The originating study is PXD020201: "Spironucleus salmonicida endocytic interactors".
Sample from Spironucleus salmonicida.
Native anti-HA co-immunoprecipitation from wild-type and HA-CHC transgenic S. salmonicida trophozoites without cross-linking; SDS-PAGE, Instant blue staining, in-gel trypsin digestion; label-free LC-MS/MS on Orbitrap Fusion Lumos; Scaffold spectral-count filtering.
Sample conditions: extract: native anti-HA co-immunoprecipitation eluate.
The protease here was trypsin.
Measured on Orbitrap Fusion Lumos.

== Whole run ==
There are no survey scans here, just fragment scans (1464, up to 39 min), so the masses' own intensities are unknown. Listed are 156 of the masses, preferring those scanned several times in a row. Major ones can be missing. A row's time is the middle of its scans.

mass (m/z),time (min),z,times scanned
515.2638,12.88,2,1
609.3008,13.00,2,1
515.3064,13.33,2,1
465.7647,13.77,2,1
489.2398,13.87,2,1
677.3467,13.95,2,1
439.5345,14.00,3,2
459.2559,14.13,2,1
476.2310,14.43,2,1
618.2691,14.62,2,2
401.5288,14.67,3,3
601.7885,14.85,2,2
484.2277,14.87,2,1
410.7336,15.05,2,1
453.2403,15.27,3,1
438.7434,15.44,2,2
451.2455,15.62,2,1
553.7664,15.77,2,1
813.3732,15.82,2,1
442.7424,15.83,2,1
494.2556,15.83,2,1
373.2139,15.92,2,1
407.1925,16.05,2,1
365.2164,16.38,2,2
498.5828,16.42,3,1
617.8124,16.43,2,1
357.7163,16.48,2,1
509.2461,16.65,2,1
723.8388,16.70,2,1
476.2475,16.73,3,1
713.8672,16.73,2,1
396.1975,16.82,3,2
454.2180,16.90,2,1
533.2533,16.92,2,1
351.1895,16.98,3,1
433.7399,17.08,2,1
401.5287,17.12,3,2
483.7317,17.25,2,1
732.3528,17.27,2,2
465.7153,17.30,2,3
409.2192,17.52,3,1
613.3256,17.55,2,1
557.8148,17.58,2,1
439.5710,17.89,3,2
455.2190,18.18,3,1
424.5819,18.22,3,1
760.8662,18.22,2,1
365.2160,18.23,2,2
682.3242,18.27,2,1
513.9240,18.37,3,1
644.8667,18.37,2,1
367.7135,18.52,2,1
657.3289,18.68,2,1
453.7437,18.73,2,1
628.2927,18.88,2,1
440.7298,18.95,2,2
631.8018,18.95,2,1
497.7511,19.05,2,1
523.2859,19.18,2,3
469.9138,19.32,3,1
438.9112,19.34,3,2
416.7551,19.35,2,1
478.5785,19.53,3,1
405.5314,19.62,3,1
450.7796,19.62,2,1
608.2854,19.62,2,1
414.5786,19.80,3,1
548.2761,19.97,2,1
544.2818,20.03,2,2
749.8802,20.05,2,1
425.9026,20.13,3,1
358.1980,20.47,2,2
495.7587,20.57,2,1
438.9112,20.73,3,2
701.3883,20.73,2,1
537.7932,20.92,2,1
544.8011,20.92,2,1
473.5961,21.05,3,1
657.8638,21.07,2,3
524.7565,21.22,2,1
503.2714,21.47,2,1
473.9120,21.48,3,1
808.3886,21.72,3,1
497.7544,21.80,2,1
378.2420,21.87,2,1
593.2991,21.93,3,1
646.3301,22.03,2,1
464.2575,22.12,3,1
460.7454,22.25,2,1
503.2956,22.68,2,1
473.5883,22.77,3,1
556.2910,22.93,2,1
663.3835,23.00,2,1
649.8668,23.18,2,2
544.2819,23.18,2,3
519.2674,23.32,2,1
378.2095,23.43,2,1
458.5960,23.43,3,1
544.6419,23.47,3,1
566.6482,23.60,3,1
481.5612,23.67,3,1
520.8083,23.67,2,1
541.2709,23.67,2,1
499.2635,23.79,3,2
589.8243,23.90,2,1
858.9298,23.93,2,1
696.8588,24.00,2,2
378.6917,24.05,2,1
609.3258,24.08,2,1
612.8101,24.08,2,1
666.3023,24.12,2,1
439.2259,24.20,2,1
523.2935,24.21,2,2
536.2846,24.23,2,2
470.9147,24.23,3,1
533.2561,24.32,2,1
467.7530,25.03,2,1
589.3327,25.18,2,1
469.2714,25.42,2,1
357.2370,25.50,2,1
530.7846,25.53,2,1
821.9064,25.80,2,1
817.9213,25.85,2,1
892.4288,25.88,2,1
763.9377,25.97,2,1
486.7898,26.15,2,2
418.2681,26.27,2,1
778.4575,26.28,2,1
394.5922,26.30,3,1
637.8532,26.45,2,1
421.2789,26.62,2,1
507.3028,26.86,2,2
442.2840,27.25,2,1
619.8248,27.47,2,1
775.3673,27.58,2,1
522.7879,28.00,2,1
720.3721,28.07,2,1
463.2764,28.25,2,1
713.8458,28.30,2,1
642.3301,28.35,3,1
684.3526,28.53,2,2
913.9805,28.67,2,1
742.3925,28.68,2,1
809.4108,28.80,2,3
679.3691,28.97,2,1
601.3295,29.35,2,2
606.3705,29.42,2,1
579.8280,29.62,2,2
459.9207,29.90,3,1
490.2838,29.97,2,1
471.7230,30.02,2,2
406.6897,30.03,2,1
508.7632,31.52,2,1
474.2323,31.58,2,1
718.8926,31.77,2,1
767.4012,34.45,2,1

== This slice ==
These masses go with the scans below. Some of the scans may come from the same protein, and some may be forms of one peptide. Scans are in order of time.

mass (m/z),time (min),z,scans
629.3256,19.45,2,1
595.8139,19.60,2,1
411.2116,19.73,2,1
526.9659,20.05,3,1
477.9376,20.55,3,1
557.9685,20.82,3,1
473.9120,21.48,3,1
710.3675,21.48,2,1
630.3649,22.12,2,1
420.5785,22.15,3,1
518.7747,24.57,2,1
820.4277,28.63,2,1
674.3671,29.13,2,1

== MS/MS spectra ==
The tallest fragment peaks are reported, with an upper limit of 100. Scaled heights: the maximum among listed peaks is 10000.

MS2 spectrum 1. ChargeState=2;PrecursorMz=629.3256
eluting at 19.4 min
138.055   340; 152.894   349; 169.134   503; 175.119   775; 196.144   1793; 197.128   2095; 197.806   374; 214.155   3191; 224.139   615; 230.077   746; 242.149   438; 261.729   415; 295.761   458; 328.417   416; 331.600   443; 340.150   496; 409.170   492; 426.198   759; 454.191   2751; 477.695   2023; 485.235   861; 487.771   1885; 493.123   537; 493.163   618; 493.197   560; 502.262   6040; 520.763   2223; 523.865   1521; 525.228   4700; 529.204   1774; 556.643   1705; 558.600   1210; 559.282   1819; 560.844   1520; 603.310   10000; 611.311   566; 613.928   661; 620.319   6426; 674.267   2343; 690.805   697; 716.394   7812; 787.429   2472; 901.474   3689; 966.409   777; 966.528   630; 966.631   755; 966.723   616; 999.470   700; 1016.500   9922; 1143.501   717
Marked peaks: [(175.119, "y1"), (502.262, "y4"), (603.310, "y5"), (716.394, "y6"), (787.429, "y7"), (901.474, "y8"), (1016.500, "y9"), (242.149, "b2"), (485.235, "y4-NH3"), (999.470, "y9-NH3"), (224.139, "b2-H2O"), (340.150, "b3-NH3"), (454.191, "b4-NH3"), (525.228, "b5-NH3"), (214.155, "a2"), (620.319, "precursor-H2O^2+"), (230.077, "internal DN")]
Best hit: QIDNAITPTER
Probability: 99%
Protein: signal-recognition-particle GTPase (SS50377_17855, V6LFQ9)

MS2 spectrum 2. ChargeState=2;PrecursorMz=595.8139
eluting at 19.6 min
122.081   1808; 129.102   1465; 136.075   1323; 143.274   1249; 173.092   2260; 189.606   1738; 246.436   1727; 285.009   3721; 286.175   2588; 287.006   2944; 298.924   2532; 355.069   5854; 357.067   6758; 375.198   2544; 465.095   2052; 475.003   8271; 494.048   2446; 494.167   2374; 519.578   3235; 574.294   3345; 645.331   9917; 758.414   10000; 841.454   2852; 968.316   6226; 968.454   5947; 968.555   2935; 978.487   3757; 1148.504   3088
Marked peaks: [(375.198, "y3"), (574.294, "y5"), (645.331, "y6"), (758.414, "y7"), (173.092, "b2"), (286.175, "b3"), (129.102, "y1-H2O"), (841.454, "y8-CH4SO")]
Best hit: TALM(ox)IAAQNNK
Probability: 99%
Protein: Ankyrin repeat-containing protein (SS50377_18810, V6LLZ0)

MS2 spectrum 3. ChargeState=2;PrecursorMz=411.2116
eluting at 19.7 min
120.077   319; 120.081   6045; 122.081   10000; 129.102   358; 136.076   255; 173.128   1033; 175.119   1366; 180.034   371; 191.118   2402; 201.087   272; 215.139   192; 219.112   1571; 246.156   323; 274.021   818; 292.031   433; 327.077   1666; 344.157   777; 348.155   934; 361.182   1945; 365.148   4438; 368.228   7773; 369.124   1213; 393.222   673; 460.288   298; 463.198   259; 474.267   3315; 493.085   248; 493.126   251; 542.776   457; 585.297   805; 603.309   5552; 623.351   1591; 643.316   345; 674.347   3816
Marked peaks: [(175.119, "y1"), (361.182, "y3"), (474.267, "y4"), (603.309, "y5"), (674.347, "y6"), (219.112, "b2"), (348.155, "b3"), (344.157, "y3-NH3"), (585.297, "y5-H2O"), (191.118, "a2"), (201.087, "internal AE"), (120.081, "immonium F")]
Best hit: FAEIGER
Probability: 99%
Protein: Ankyrin repeat-containing protein (SS50377_18810, V6LLZ0)

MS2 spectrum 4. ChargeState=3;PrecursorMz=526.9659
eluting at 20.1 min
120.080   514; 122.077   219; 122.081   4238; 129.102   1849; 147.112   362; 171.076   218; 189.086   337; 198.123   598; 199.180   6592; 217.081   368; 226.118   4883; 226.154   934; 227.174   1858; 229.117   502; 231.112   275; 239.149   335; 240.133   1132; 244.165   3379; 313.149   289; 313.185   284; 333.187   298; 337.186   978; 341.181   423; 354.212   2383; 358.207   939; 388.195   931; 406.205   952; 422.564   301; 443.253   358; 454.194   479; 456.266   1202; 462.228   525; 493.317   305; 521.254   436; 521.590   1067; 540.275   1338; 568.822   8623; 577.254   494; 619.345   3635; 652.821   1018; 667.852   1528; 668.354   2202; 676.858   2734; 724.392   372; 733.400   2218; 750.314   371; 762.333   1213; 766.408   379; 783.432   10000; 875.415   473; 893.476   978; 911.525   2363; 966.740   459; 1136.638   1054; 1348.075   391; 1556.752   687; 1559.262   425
Marked peaks: [(147.112, "y1"), (244.165, "y2"), (358.207, "y3"), (783.432, "y7"), (911.525, "y8"), (456.266, "y8^2+"), (1136.638, "y10"), (568.822, "y10^2+"), (619.345, "y11^2+"), (676.858, "y12^2+"), (733.400, "y13^2+"), (227.174, "b2"), (668.354, "b6"), (129.102, "y1-H2O"), (226.154, "y2-H2O"), (341.181, "y3-NH3"), (766.408, "y7-NH3"), (667.852, "y12-H2O^2+"), (724.392, "y13-H2O^2+"), (199.180, "a2"), (189.086, "internal DT-CO"), (198.123, "internal PQ-CO"), (217.081, "internal DT"), (226.118, "internal PQ"), (229.117, "internal LD"), (313.149, "internal PQS"), (354.212, "internal PQK"), (540.275, "internal PQSLN")]
Best hit: ILDTPQKPQSLNPK
Probability: 99%
Protein: signal-recognition-particle GTPase (SS50377_17855, V6LFQ9)

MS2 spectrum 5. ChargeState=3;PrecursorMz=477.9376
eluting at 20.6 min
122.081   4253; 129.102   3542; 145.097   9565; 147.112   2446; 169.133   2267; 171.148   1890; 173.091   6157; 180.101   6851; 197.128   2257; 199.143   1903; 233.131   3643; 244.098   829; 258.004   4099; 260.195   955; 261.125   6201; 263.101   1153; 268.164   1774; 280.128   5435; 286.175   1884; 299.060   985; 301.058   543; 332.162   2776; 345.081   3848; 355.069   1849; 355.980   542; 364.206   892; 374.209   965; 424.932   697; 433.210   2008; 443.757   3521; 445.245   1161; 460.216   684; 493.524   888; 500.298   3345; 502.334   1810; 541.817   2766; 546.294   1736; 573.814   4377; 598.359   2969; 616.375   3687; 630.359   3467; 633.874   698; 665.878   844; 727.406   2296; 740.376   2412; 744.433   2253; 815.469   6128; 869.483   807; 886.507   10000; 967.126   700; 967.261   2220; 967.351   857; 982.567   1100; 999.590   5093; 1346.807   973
Compared with scan 2, this peptide measures about 241.18 Da heavier. The peaks in common include scan 2's b2 and b3. Moved by the same mass: scan 2's y3 to 616.375 (y5 here), y5 to 815.469 (y7 here), y6 to 886.507 (y8 here), y7 to 999.590 (y9 here).
Marked peaks: [(147.112, "y1"), (260.195, "y2"), (502.334, "y4"), (616.375, "y5"), (744.433, "y6"), (815.469, "y7"), (886.507, "y8"), (443.757, "y8^2+"), (999.590, "y9"), (500.298, "y9^2+"), (573.814, "y10^2+"), (630.359, "y11^2+"), (665.878, "y12^2+"), (173.091, "b2"), (286.175, "b3"), (433.210, "b4"), (546.294, "b5"), (129.102, "y1-H2O"), (727.406, "y6-NH3"), (364.206, "y6-NH3^2+"), (869.483, "y8-NH3"), (982.567, "y9-NH3"), (541.817, "y10-CH4SO^2+"), (598.359, "y11-CH4SO^2+"), (633.874, "y12-CH4SO^2+"), (268.164, "b3-H2O"), (145.097, "a2"), (233.131, "internal LM(ox)-CO"), (261.125, "internal LM(ox)"), (332.162, "internal ALM(ox)"), (374.209, "internal LM(ox)I"), (445.245, "internal ALM(ox)I")]
Best hit: TALM(ox)IAAQNNKIK
Probability: 99%
Protein: Ankyrin repeat-containing protein (SS50377_18810, V6LLZ0)

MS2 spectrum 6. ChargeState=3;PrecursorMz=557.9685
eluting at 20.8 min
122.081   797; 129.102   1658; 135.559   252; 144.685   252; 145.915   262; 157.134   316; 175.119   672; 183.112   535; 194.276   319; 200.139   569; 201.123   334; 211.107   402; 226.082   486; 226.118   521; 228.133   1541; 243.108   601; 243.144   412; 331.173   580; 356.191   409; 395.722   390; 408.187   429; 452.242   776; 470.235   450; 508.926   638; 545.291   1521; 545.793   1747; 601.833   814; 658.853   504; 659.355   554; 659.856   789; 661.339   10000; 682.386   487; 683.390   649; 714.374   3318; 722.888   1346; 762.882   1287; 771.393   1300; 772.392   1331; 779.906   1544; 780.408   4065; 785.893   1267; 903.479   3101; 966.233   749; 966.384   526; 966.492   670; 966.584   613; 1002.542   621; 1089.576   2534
Marked peaks: [(175.119, "y1"), (661.339, "y5"), (331.173, "y5^2+"), (903.479, "y7"), (452.242, "y7^2+"), (1002.542, "y8"), (1089.576, "y9"), (545.291, "y9^2+"), (601.833, "y10^2+"), (658.853, "y11^2+"), (722.888, "y12^2+"), (779.906, "y13^2+"), (228.133, "b2"), (356.191, "b3"), (470.235, "b4"), (714.374, "y12-NH3^2+"), (771.393, "y13-NH3^2+"), (211.107, "b2-NH3"), (200.139, "a2"), (183.112, "internal LS-H2O"), (201.123, "internal LS"), (243.108, "internal NQ"), (243.144, "internal NK"), (545.793, "y9^2+ iso1"), (659.355, "y11^2+ iso1"), (659.856, "y11^2+ iso2")]
Best hit: INQNLSVNKPFNQR
Probability: 99%
Protein: Uncharacterized protein (SS50377_18671, V6LBN3)

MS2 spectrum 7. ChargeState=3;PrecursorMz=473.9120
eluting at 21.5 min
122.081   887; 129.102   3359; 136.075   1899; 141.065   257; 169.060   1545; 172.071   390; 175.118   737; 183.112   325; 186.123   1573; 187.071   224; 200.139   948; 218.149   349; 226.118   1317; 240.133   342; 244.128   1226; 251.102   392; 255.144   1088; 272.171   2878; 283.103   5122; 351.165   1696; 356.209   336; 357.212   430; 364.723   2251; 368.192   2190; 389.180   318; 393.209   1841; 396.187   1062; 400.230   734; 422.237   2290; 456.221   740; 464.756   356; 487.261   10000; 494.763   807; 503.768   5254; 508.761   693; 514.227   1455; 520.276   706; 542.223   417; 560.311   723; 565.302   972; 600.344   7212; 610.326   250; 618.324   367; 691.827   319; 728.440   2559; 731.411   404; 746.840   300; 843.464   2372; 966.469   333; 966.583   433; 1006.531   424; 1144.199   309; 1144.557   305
Marked peaks: [(175.118, "y1"), (272.171, "y2"), (400.230, "y3"), (487.261, "y4"), (600.344, "y5"), (728.440, "y6"), (364.723, "y6^2+"), (843.464, "y7"), (422.237, "y7^2+"), (1006.531, "y8"), (503.768, "y8^2+"), (560.311, "y9^2+"), (187.071, "b2"), (255.144, "y2-NH3"), (356.209, "y6-NH3^2+"), (494.763, "y8-H2O^2+"), (169.060, "b2-H2O"), (283.103, "b3-H2O"), (396.187, "b4-H2O"), (172.071, "internal GN"), (226.118, "internal QP"), (244.128, "internal DK"), (357.212, "internal DKL"), (520.276, "internal IYDK"), (136.075, "immonium Y")]
Best hit: EGNIYDKLSQPR
Probability: 99%
Protein: Uncharacterized protein (SS50377_18671, V6LBN3)

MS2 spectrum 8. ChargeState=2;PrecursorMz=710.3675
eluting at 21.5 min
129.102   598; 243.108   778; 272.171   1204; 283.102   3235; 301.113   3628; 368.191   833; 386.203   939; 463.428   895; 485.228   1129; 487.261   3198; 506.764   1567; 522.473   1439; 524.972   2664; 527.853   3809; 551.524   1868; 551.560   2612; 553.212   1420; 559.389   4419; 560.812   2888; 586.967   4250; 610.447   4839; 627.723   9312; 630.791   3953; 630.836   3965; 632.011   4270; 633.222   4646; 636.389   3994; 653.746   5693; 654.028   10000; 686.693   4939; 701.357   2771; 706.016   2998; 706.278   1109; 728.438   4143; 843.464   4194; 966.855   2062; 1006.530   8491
Same neutral mass as scan 7, in a different charge state and at about the same time. The peaks in common include scan 7's y2, y4, y6, y7 and y8.
Marked peaks: [(272.171, "y2"), (487.261, "y4"), (728.438, "y6"), (843.464, "y7"), (1006.530, "y8"), (301.113, "b3"), (283.102, "b3-H2O"), (701.357, "precursor-H2O^2+")]
Best hit: EGNIYDKLSQPR
Probability: 99%
Protein: Uncharacterized protein (SS50377_18671, V6LBN3)

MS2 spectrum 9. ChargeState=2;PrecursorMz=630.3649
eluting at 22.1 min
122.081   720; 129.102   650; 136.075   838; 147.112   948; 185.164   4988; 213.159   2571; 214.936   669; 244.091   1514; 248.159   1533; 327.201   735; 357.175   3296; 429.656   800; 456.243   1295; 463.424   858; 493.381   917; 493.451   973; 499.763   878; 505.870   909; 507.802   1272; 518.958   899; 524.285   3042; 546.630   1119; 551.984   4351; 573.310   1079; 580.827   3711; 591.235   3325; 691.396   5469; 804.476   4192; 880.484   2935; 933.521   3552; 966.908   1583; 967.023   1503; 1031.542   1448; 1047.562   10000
Marked peaks: [(147.112, "y1"), (248.159, "y2"), (691.396, "y6"), (804.476, "y7"), (933.521, "y8"), (1047.562, "y9"), (524.285, "y9^2+"), (580.827, "y10^2+"), (213.159, "b2"), (327.201, "b3"), (456.243, "b4"), (129.102, "y1-H2O"), (185.164, "a2"), (244.091, "internal NE"), (357.175, "internal LNE")]
Best hit: VLNELSDKITK
Probability: 99%
Protein: signal-recognition-particle GTPase (SS50377_17855, V6LFQ9)

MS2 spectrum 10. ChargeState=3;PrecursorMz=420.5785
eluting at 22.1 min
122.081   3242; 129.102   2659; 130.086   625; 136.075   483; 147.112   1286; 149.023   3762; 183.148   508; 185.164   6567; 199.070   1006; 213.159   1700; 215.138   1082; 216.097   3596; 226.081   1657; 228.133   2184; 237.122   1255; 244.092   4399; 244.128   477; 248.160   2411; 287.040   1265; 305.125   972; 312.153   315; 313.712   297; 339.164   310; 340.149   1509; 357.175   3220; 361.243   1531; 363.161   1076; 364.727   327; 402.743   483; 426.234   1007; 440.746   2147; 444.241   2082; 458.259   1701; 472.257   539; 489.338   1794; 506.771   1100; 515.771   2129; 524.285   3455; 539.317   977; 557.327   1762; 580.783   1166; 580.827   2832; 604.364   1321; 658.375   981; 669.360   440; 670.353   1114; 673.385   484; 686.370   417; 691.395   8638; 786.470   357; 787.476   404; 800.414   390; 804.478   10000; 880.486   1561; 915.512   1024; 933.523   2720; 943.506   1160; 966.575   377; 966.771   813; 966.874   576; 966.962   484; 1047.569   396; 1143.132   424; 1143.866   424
Same neutral mass as scan 9, in a different charge state and at about the same time. The peaks in common include scan 9's y1, y2, y6, y7, y8, y9, y9^2+ and y10^2+.
Marked peaks: [(147.112, "y1"), (248.160, "y2"), (361.243, "y3"), (489.338, "y4"), (604.364, "y5"), (691.395, "y6"), (804.478, "y7"), (402.743, "y7^2+"), (933.523, "y8"), (1047.569, "y9"), (524.285, "y9^2+"), (580.827, "y10^2+"), (213.159, "b2"), (129.102, "y1-H2O"), (130.086, "y1-NH3"), (673.385, "y6-H2O"), (786.470, "y7-H2O"), (915.512, "y8-H2O"), (458.259, "y8-H2O^2+"), (515.771, "y9-NH3^2+"), (185.164, "a2"), (215.138, "internal IT"), (216.097, "internal NE-CO"), (226.081, "internal NE-H2O"), (228.133, "internal LN"), (244.092, "internal NE"), (244.128, "internal DK"), (339.164, "internal LNE-H2O"), (357.175, "internal LNE"), (444.241, "internal LSDK")]
Best hit: VLNELSDKITK
Probability: 99%
Protein: signal-recognition-particle GTPase (SS50377_17855, V6LFQ9)

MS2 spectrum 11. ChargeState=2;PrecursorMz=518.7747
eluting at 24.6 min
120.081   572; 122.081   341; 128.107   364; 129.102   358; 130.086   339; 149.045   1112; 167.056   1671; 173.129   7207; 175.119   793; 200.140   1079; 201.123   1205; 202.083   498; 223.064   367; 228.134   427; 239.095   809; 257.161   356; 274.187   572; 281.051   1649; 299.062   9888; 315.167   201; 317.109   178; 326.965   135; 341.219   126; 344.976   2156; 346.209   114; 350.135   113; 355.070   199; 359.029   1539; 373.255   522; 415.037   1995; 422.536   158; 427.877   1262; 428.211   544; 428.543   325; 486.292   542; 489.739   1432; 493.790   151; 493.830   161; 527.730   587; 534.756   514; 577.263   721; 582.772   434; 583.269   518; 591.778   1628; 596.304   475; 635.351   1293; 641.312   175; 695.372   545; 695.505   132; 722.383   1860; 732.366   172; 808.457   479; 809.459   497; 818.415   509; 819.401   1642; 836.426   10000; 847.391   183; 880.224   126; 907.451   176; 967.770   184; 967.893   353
Marked peaks: [(175.119, "y1"), (274.187, "y2"), (373.255, "y3"), (635.351, "y5"), (722.383, "y6"), (836.426, "y7"), (201.123, "b2"), (315.167, "b3"), (257.161, "y2-NH3"), (818.415, "y7-H2O"), (819.401, "y7-NH3"), (173.129, "a2"), (200.140, "internal IN-CO"), (202.083, "internal NS"), (228.134, "internal IN"), (317.109, "internal NSD"), (350.135, "internal SDF"), (120.081, "immonium F")]
Best hit: SINSDFVVR
Probability: 99%
Protein: tRNA pseudouridine synthase (SS50377_10524, V6LXM4)

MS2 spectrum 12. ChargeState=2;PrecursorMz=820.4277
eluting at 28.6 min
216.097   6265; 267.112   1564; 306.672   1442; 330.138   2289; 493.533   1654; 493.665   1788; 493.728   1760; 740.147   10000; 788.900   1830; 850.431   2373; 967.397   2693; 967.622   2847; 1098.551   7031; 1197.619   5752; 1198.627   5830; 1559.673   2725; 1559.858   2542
Marked peaks: [(850.431, "y8"), (1098.551, "y10"), (1197.619, "y11"), (216.097, "b2"), (330.138, "b3"), (1198.627, "y11 iso1")]
Best hit: NTNIVTFYGLQGQGK
Probability: 90%
Protein: signal-recognition-particle GTPase (SS50377_17855, V6LFQ9)

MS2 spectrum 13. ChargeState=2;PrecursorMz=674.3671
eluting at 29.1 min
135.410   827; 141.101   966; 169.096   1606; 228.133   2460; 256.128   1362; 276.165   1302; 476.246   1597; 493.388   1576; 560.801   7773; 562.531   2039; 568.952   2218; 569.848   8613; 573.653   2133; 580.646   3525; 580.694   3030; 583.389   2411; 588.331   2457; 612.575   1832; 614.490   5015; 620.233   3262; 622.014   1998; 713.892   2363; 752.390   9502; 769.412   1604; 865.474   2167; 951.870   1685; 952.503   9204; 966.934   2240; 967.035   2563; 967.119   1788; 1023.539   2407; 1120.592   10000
Marked peaks: [(276.165, "y2"), (476.246, "y4"), (752.390, "y6"), (865.474, "y7"), (952.503, "y8"), (1023.539, "y9"), (1120.592, "y10"), (560.801, "y10^2+"), (228.133, "b2"), (141.101, "internal PA-CO"), (169.096, "internal PA"), (256.128, "internal PAS")]
Best hit: LNPASLYLAETR
Probability: 99%
Protein: Uncharacterized protein (SS50377_18671, V6LBN3)

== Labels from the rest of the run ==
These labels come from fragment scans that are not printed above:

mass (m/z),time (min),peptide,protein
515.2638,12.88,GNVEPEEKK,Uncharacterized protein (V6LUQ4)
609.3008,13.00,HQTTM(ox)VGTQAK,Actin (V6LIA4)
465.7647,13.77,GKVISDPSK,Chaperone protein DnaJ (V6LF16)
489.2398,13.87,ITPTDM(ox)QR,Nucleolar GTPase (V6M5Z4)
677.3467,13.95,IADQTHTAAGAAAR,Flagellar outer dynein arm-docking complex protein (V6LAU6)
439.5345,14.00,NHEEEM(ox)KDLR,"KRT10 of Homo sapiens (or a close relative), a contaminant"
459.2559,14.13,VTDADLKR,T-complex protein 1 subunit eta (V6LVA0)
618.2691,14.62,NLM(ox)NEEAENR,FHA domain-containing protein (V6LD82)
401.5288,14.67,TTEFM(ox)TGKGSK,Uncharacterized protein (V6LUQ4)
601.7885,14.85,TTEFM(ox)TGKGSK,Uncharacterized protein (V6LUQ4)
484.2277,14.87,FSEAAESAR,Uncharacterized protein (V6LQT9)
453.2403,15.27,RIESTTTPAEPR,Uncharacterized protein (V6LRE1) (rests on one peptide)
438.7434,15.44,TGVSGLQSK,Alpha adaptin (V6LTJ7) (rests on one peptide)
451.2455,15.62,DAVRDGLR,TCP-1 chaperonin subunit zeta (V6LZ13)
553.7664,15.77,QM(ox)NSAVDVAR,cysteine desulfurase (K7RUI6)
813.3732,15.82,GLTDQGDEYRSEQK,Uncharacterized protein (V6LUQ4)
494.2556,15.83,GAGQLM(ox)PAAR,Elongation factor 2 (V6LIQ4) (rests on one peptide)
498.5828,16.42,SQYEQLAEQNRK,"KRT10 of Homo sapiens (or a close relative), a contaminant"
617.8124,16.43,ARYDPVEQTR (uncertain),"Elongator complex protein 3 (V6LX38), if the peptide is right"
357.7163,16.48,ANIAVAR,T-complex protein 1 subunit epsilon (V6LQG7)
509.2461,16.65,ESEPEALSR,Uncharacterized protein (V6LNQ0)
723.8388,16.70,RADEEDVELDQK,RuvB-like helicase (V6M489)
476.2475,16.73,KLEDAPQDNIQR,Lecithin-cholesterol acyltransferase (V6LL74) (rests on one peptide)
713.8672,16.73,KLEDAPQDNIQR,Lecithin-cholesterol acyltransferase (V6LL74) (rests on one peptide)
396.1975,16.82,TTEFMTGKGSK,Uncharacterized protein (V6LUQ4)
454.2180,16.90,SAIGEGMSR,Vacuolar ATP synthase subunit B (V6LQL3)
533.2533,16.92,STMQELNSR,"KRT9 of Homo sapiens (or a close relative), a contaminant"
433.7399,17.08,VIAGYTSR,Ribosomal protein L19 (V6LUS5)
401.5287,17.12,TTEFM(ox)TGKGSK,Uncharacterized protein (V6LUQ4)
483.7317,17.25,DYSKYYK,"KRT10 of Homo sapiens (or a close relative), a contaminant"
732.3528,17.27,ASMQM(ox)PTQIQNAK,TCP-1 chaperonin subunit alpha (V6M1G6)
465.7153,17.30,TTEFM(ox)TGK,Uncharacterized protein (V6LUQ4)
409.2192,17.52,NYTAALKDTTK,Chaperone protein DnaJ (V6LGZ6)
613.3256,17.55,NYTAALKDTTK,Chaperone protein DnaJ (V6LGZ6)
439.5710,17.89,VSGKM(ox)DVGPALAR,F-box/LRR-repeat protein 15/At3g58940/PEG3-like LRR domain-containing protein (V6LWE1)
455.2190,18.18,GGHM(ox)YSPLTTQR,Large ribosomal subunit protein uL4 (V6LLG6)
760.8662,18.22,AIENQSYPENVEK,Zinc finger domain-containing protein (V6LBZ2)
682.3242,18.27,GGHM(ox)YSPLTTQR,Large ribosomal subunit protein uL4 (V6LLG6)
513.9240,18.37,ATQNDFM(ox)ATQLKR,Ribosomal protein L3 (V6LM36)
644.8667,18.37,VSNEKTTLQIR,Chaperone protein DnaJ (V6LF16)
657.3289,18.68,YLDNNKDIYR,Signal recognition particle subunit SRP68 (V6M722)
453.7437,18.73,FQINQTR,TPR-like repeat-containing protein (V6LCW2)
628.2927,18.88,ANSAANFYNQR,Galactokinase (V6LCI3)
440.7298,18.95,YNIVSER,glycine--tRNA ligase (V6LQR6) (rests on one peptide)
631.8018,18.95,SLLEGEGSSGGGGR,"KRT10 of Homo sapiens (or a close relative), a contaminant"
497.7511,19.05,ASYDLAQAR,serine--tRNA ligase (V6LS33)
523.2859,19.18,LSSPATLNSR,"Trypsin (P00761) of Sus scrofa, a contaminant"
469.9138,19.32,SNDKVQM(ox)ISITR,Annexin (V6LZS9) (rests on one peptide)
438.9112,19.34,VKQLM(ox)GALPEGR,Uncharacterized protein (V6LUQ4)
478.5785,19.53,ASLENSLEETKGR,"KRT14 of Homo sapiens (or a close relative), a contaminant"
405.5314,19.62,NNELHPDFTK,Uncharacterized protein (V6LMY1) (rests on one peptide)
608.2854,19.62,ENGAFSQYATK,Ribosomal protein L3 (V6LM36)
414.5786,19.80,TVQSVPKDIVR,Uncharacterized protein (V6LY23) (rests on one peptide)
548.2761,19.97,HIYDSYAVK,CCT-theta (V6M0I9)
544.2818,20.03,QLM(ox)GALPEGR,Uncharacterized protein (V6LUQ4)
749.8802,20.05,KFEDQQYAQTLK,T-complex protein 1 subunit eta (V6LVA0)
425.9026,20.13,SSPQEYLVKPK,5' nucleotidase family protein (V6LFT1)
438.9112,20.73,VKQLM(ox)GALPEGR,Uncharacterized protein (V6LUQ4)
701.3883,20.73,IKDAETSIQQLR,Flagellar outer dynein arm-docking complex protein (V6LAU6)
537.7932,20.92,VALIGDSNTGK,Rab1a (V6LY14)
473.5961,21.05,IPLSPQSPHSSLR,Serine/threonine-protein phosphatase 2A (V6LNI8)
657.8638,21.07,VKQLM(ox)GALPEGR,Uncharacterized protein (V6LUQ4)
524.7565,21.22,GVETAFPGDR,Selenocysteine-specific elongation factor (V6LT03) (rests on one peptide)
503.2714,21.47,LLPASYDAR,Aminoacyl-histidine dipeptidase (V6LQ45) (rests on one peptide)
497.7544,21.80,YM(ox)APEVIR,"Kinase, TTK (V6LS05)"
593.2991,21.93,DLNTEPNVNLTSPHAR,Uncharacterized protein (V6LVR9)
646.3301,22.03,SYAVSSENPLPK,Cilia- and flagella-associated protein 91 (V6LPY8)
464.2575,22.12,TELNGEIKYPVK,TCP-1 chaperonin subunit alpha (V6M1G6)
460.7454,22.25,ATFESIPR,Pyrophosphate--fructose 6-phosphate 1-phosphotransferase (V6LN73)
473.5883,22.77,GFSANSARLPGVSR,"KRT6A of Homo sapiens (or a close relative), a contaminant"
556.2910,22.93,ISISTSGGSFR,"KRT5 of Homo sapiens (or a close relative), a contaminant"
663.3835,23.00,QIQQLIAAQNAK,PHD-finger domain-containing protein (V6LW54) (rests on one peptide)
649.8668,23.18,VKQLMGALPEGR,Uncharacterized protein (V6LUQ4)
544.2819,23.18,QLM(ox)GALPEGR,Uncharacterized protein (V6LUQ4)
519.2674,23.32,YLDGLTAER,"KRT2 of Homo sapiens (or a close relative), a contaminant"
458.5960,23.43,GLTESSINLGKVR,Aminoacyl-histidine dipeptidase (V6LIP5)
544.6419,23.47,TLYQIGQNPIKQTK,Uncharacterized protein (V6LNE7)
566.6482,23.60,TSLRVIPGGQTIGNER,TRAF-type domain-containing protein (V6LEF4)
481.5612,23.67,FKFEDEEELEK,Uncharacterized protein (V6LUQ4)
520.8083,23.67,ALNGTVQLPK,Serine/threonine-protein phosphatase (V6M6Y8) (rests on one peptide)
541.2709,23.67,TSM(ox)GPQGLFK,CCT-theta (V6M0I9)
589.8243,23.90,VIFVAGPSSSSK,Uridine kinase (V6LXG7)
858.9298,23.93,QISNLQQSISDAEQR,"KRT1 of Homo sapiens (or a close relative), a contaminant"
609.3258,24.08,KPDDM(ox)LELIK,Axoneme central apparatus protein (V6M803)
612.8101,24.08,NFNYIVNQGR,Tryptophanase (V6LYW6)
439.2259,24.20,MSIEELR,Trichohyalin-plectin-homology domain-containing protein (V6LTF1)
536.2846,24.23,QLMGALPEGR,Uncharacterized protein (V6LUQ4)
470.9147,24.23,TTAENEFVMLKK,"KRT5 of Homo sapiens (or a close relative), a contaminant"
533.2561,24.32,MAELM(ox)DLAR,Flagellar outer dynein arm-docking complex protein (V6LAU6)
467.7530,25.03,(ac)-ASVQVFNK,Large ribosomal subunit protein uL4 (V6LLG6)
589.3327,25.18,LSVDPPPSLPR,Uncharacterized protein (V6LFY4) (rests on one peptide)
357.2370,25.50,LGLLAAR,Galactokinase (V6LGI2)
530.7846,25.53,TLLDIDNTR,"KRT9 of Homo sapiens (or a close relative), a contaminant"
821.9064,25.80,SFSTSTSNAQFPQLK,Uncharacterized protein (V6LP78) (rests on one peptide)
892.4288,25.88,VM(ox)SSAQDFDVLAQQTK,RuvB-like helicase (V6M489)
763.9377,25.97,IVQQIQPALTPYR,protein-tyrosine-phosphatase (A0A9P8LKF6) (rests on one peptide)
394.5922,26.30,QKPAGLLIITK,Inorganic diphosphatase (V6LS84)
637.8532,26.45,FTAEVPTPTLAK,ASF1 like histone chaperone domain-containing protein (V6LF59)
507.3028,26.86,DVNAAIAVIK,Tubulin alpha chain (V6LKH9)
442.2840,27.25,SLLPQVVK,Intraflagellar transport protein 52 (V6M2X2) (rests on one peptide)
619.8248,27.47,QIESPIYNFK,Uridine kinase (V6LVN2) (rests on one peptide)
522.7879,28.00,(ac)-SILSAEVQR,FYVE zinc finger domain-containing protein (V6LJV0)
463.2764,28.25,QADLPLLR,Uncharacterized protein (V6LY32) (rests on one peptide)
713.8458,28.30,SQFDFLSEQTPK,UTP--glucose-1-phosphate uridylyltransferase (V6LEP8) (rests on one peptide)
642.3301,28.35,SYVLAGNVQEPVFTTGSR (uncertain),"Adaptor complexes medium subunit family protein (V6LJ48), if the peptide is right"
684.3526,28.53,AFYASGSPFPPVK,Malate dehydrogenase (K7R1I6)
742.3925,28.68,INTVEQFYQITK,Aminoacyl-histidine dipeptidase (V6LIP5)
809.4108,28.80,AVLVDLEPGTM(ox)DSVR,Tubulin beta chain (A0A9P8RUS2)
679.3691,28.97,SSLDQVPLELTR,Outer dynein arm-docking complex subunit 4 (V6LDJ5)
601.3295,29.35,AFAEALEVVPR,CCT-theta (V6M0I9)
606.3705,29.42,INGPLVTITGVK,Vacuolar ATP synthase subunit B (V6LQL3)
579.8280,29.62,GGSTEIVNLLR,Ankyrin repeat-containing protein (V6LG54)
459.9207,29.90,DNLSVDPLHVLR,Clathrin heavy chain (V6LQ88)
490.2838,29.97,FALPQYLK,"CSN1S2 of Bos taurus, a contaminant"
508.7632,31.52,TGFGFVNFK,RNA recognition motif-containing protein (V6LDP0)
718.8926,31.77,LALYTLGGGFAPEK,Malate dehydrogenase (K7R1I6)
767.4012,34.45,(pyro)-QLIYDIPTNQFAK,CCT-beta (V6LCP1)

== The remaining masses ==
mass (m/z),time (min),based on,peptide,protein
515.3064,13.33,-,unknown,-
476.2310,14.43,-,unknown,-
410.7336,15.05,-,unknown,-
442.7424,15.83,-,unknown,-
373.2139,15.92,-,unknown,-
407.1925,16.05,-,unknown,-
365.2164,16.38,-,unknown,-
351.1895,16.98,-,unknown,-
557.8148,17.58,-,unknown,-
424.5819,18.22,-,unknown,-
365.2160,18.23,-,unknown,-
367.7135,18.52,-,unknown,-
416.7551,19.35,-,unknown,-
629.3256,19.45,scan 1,QIDNAITPTER,signal-recognition-particle GTPase (V6LFQ9)
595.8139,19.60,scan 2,TALM(ox)IAAQNNK,Ankyrin repeat-containing protein (V6LLZ0)
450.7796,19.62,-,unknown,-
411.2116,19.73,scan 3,FAEIGER,Ankyrin repeat-containing protein (V6LLZ0)
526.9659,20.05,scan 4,ILDTPQKPQSLNPK,signal-recognition-particle GTPase (V6LFQ9)
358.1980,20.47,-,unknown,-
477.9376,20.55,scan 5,TALM(ox)IAAQNNKIK,Ankyrin repeat-containing protein (V6LLZ0)
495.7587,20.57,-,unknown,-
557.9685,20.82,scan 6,INQNLSVNKPFNQR,Uncharacterized protein (V6LBN3)
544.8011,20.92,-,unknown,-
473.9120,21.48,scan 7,EGNIYDKLSQPR,Uncharacterized protein (V6LBN3)
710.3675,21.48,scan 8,EGNIYDKLSQPR,Uncharacterized protein (V6LBN3)
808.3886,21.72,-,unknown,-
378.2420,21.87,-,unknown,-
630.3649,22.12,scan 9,VLNELSDKITK,signal-recognition-particle GTPase (V6LFQ9)
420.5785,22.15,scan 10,VLNELSDKITK,signal-recognition-particle GTPase (V6LFQ9)
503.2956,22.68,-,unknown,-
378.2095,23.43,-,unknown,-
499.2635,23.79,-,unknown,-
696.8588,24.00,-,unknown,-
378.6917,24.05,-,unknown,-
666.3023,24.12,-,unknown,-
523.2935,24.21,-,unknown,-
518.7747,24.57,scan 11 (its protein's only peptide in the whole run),SINSDFVVR,tRNA pseudouridine synthase (V6LXM4) (rests on one peptide)
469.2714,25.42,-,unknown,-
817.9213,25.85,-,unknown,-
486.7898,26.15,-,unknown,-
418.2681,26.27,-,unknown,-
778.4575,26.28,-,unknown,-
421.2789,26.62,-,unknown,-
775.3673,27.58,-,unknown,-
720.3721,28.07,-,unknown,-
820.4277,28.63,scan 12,NTNIVTFYGLQGQGK,signal-recognition-particle GTPase (V6LFQ9)
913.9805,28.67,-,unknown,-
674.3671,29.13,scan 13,LNPASLYLAETR,Uncharacterized protein (V6LBN3)
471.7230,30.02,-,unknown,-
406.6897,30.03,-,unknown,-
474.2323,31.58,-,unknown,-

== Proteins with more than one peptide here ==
- Scans 1, 4, 9, 10 and 12: 4 peptides of signal-recognition-particle GTPase (SS50377_17855, V6LFQ9). These scans cover residues 2-12, 81-109 and 202-212 of its 521 residues.
- Scans 2, 3 and 5: 3 peptides of Ankyrin repeat-containing protein (SS50377_18810, V6LLZ0). These scans cover residues 33-45 and 580-586 of its 594 residues.
- Scans 6, 7, 8 and 13: 3 peptides of Uncharacterized protein (SS50377_18671, V6LBN3). These scans cover residues 59-72, 104-115 and 151-162 of its 457 residues.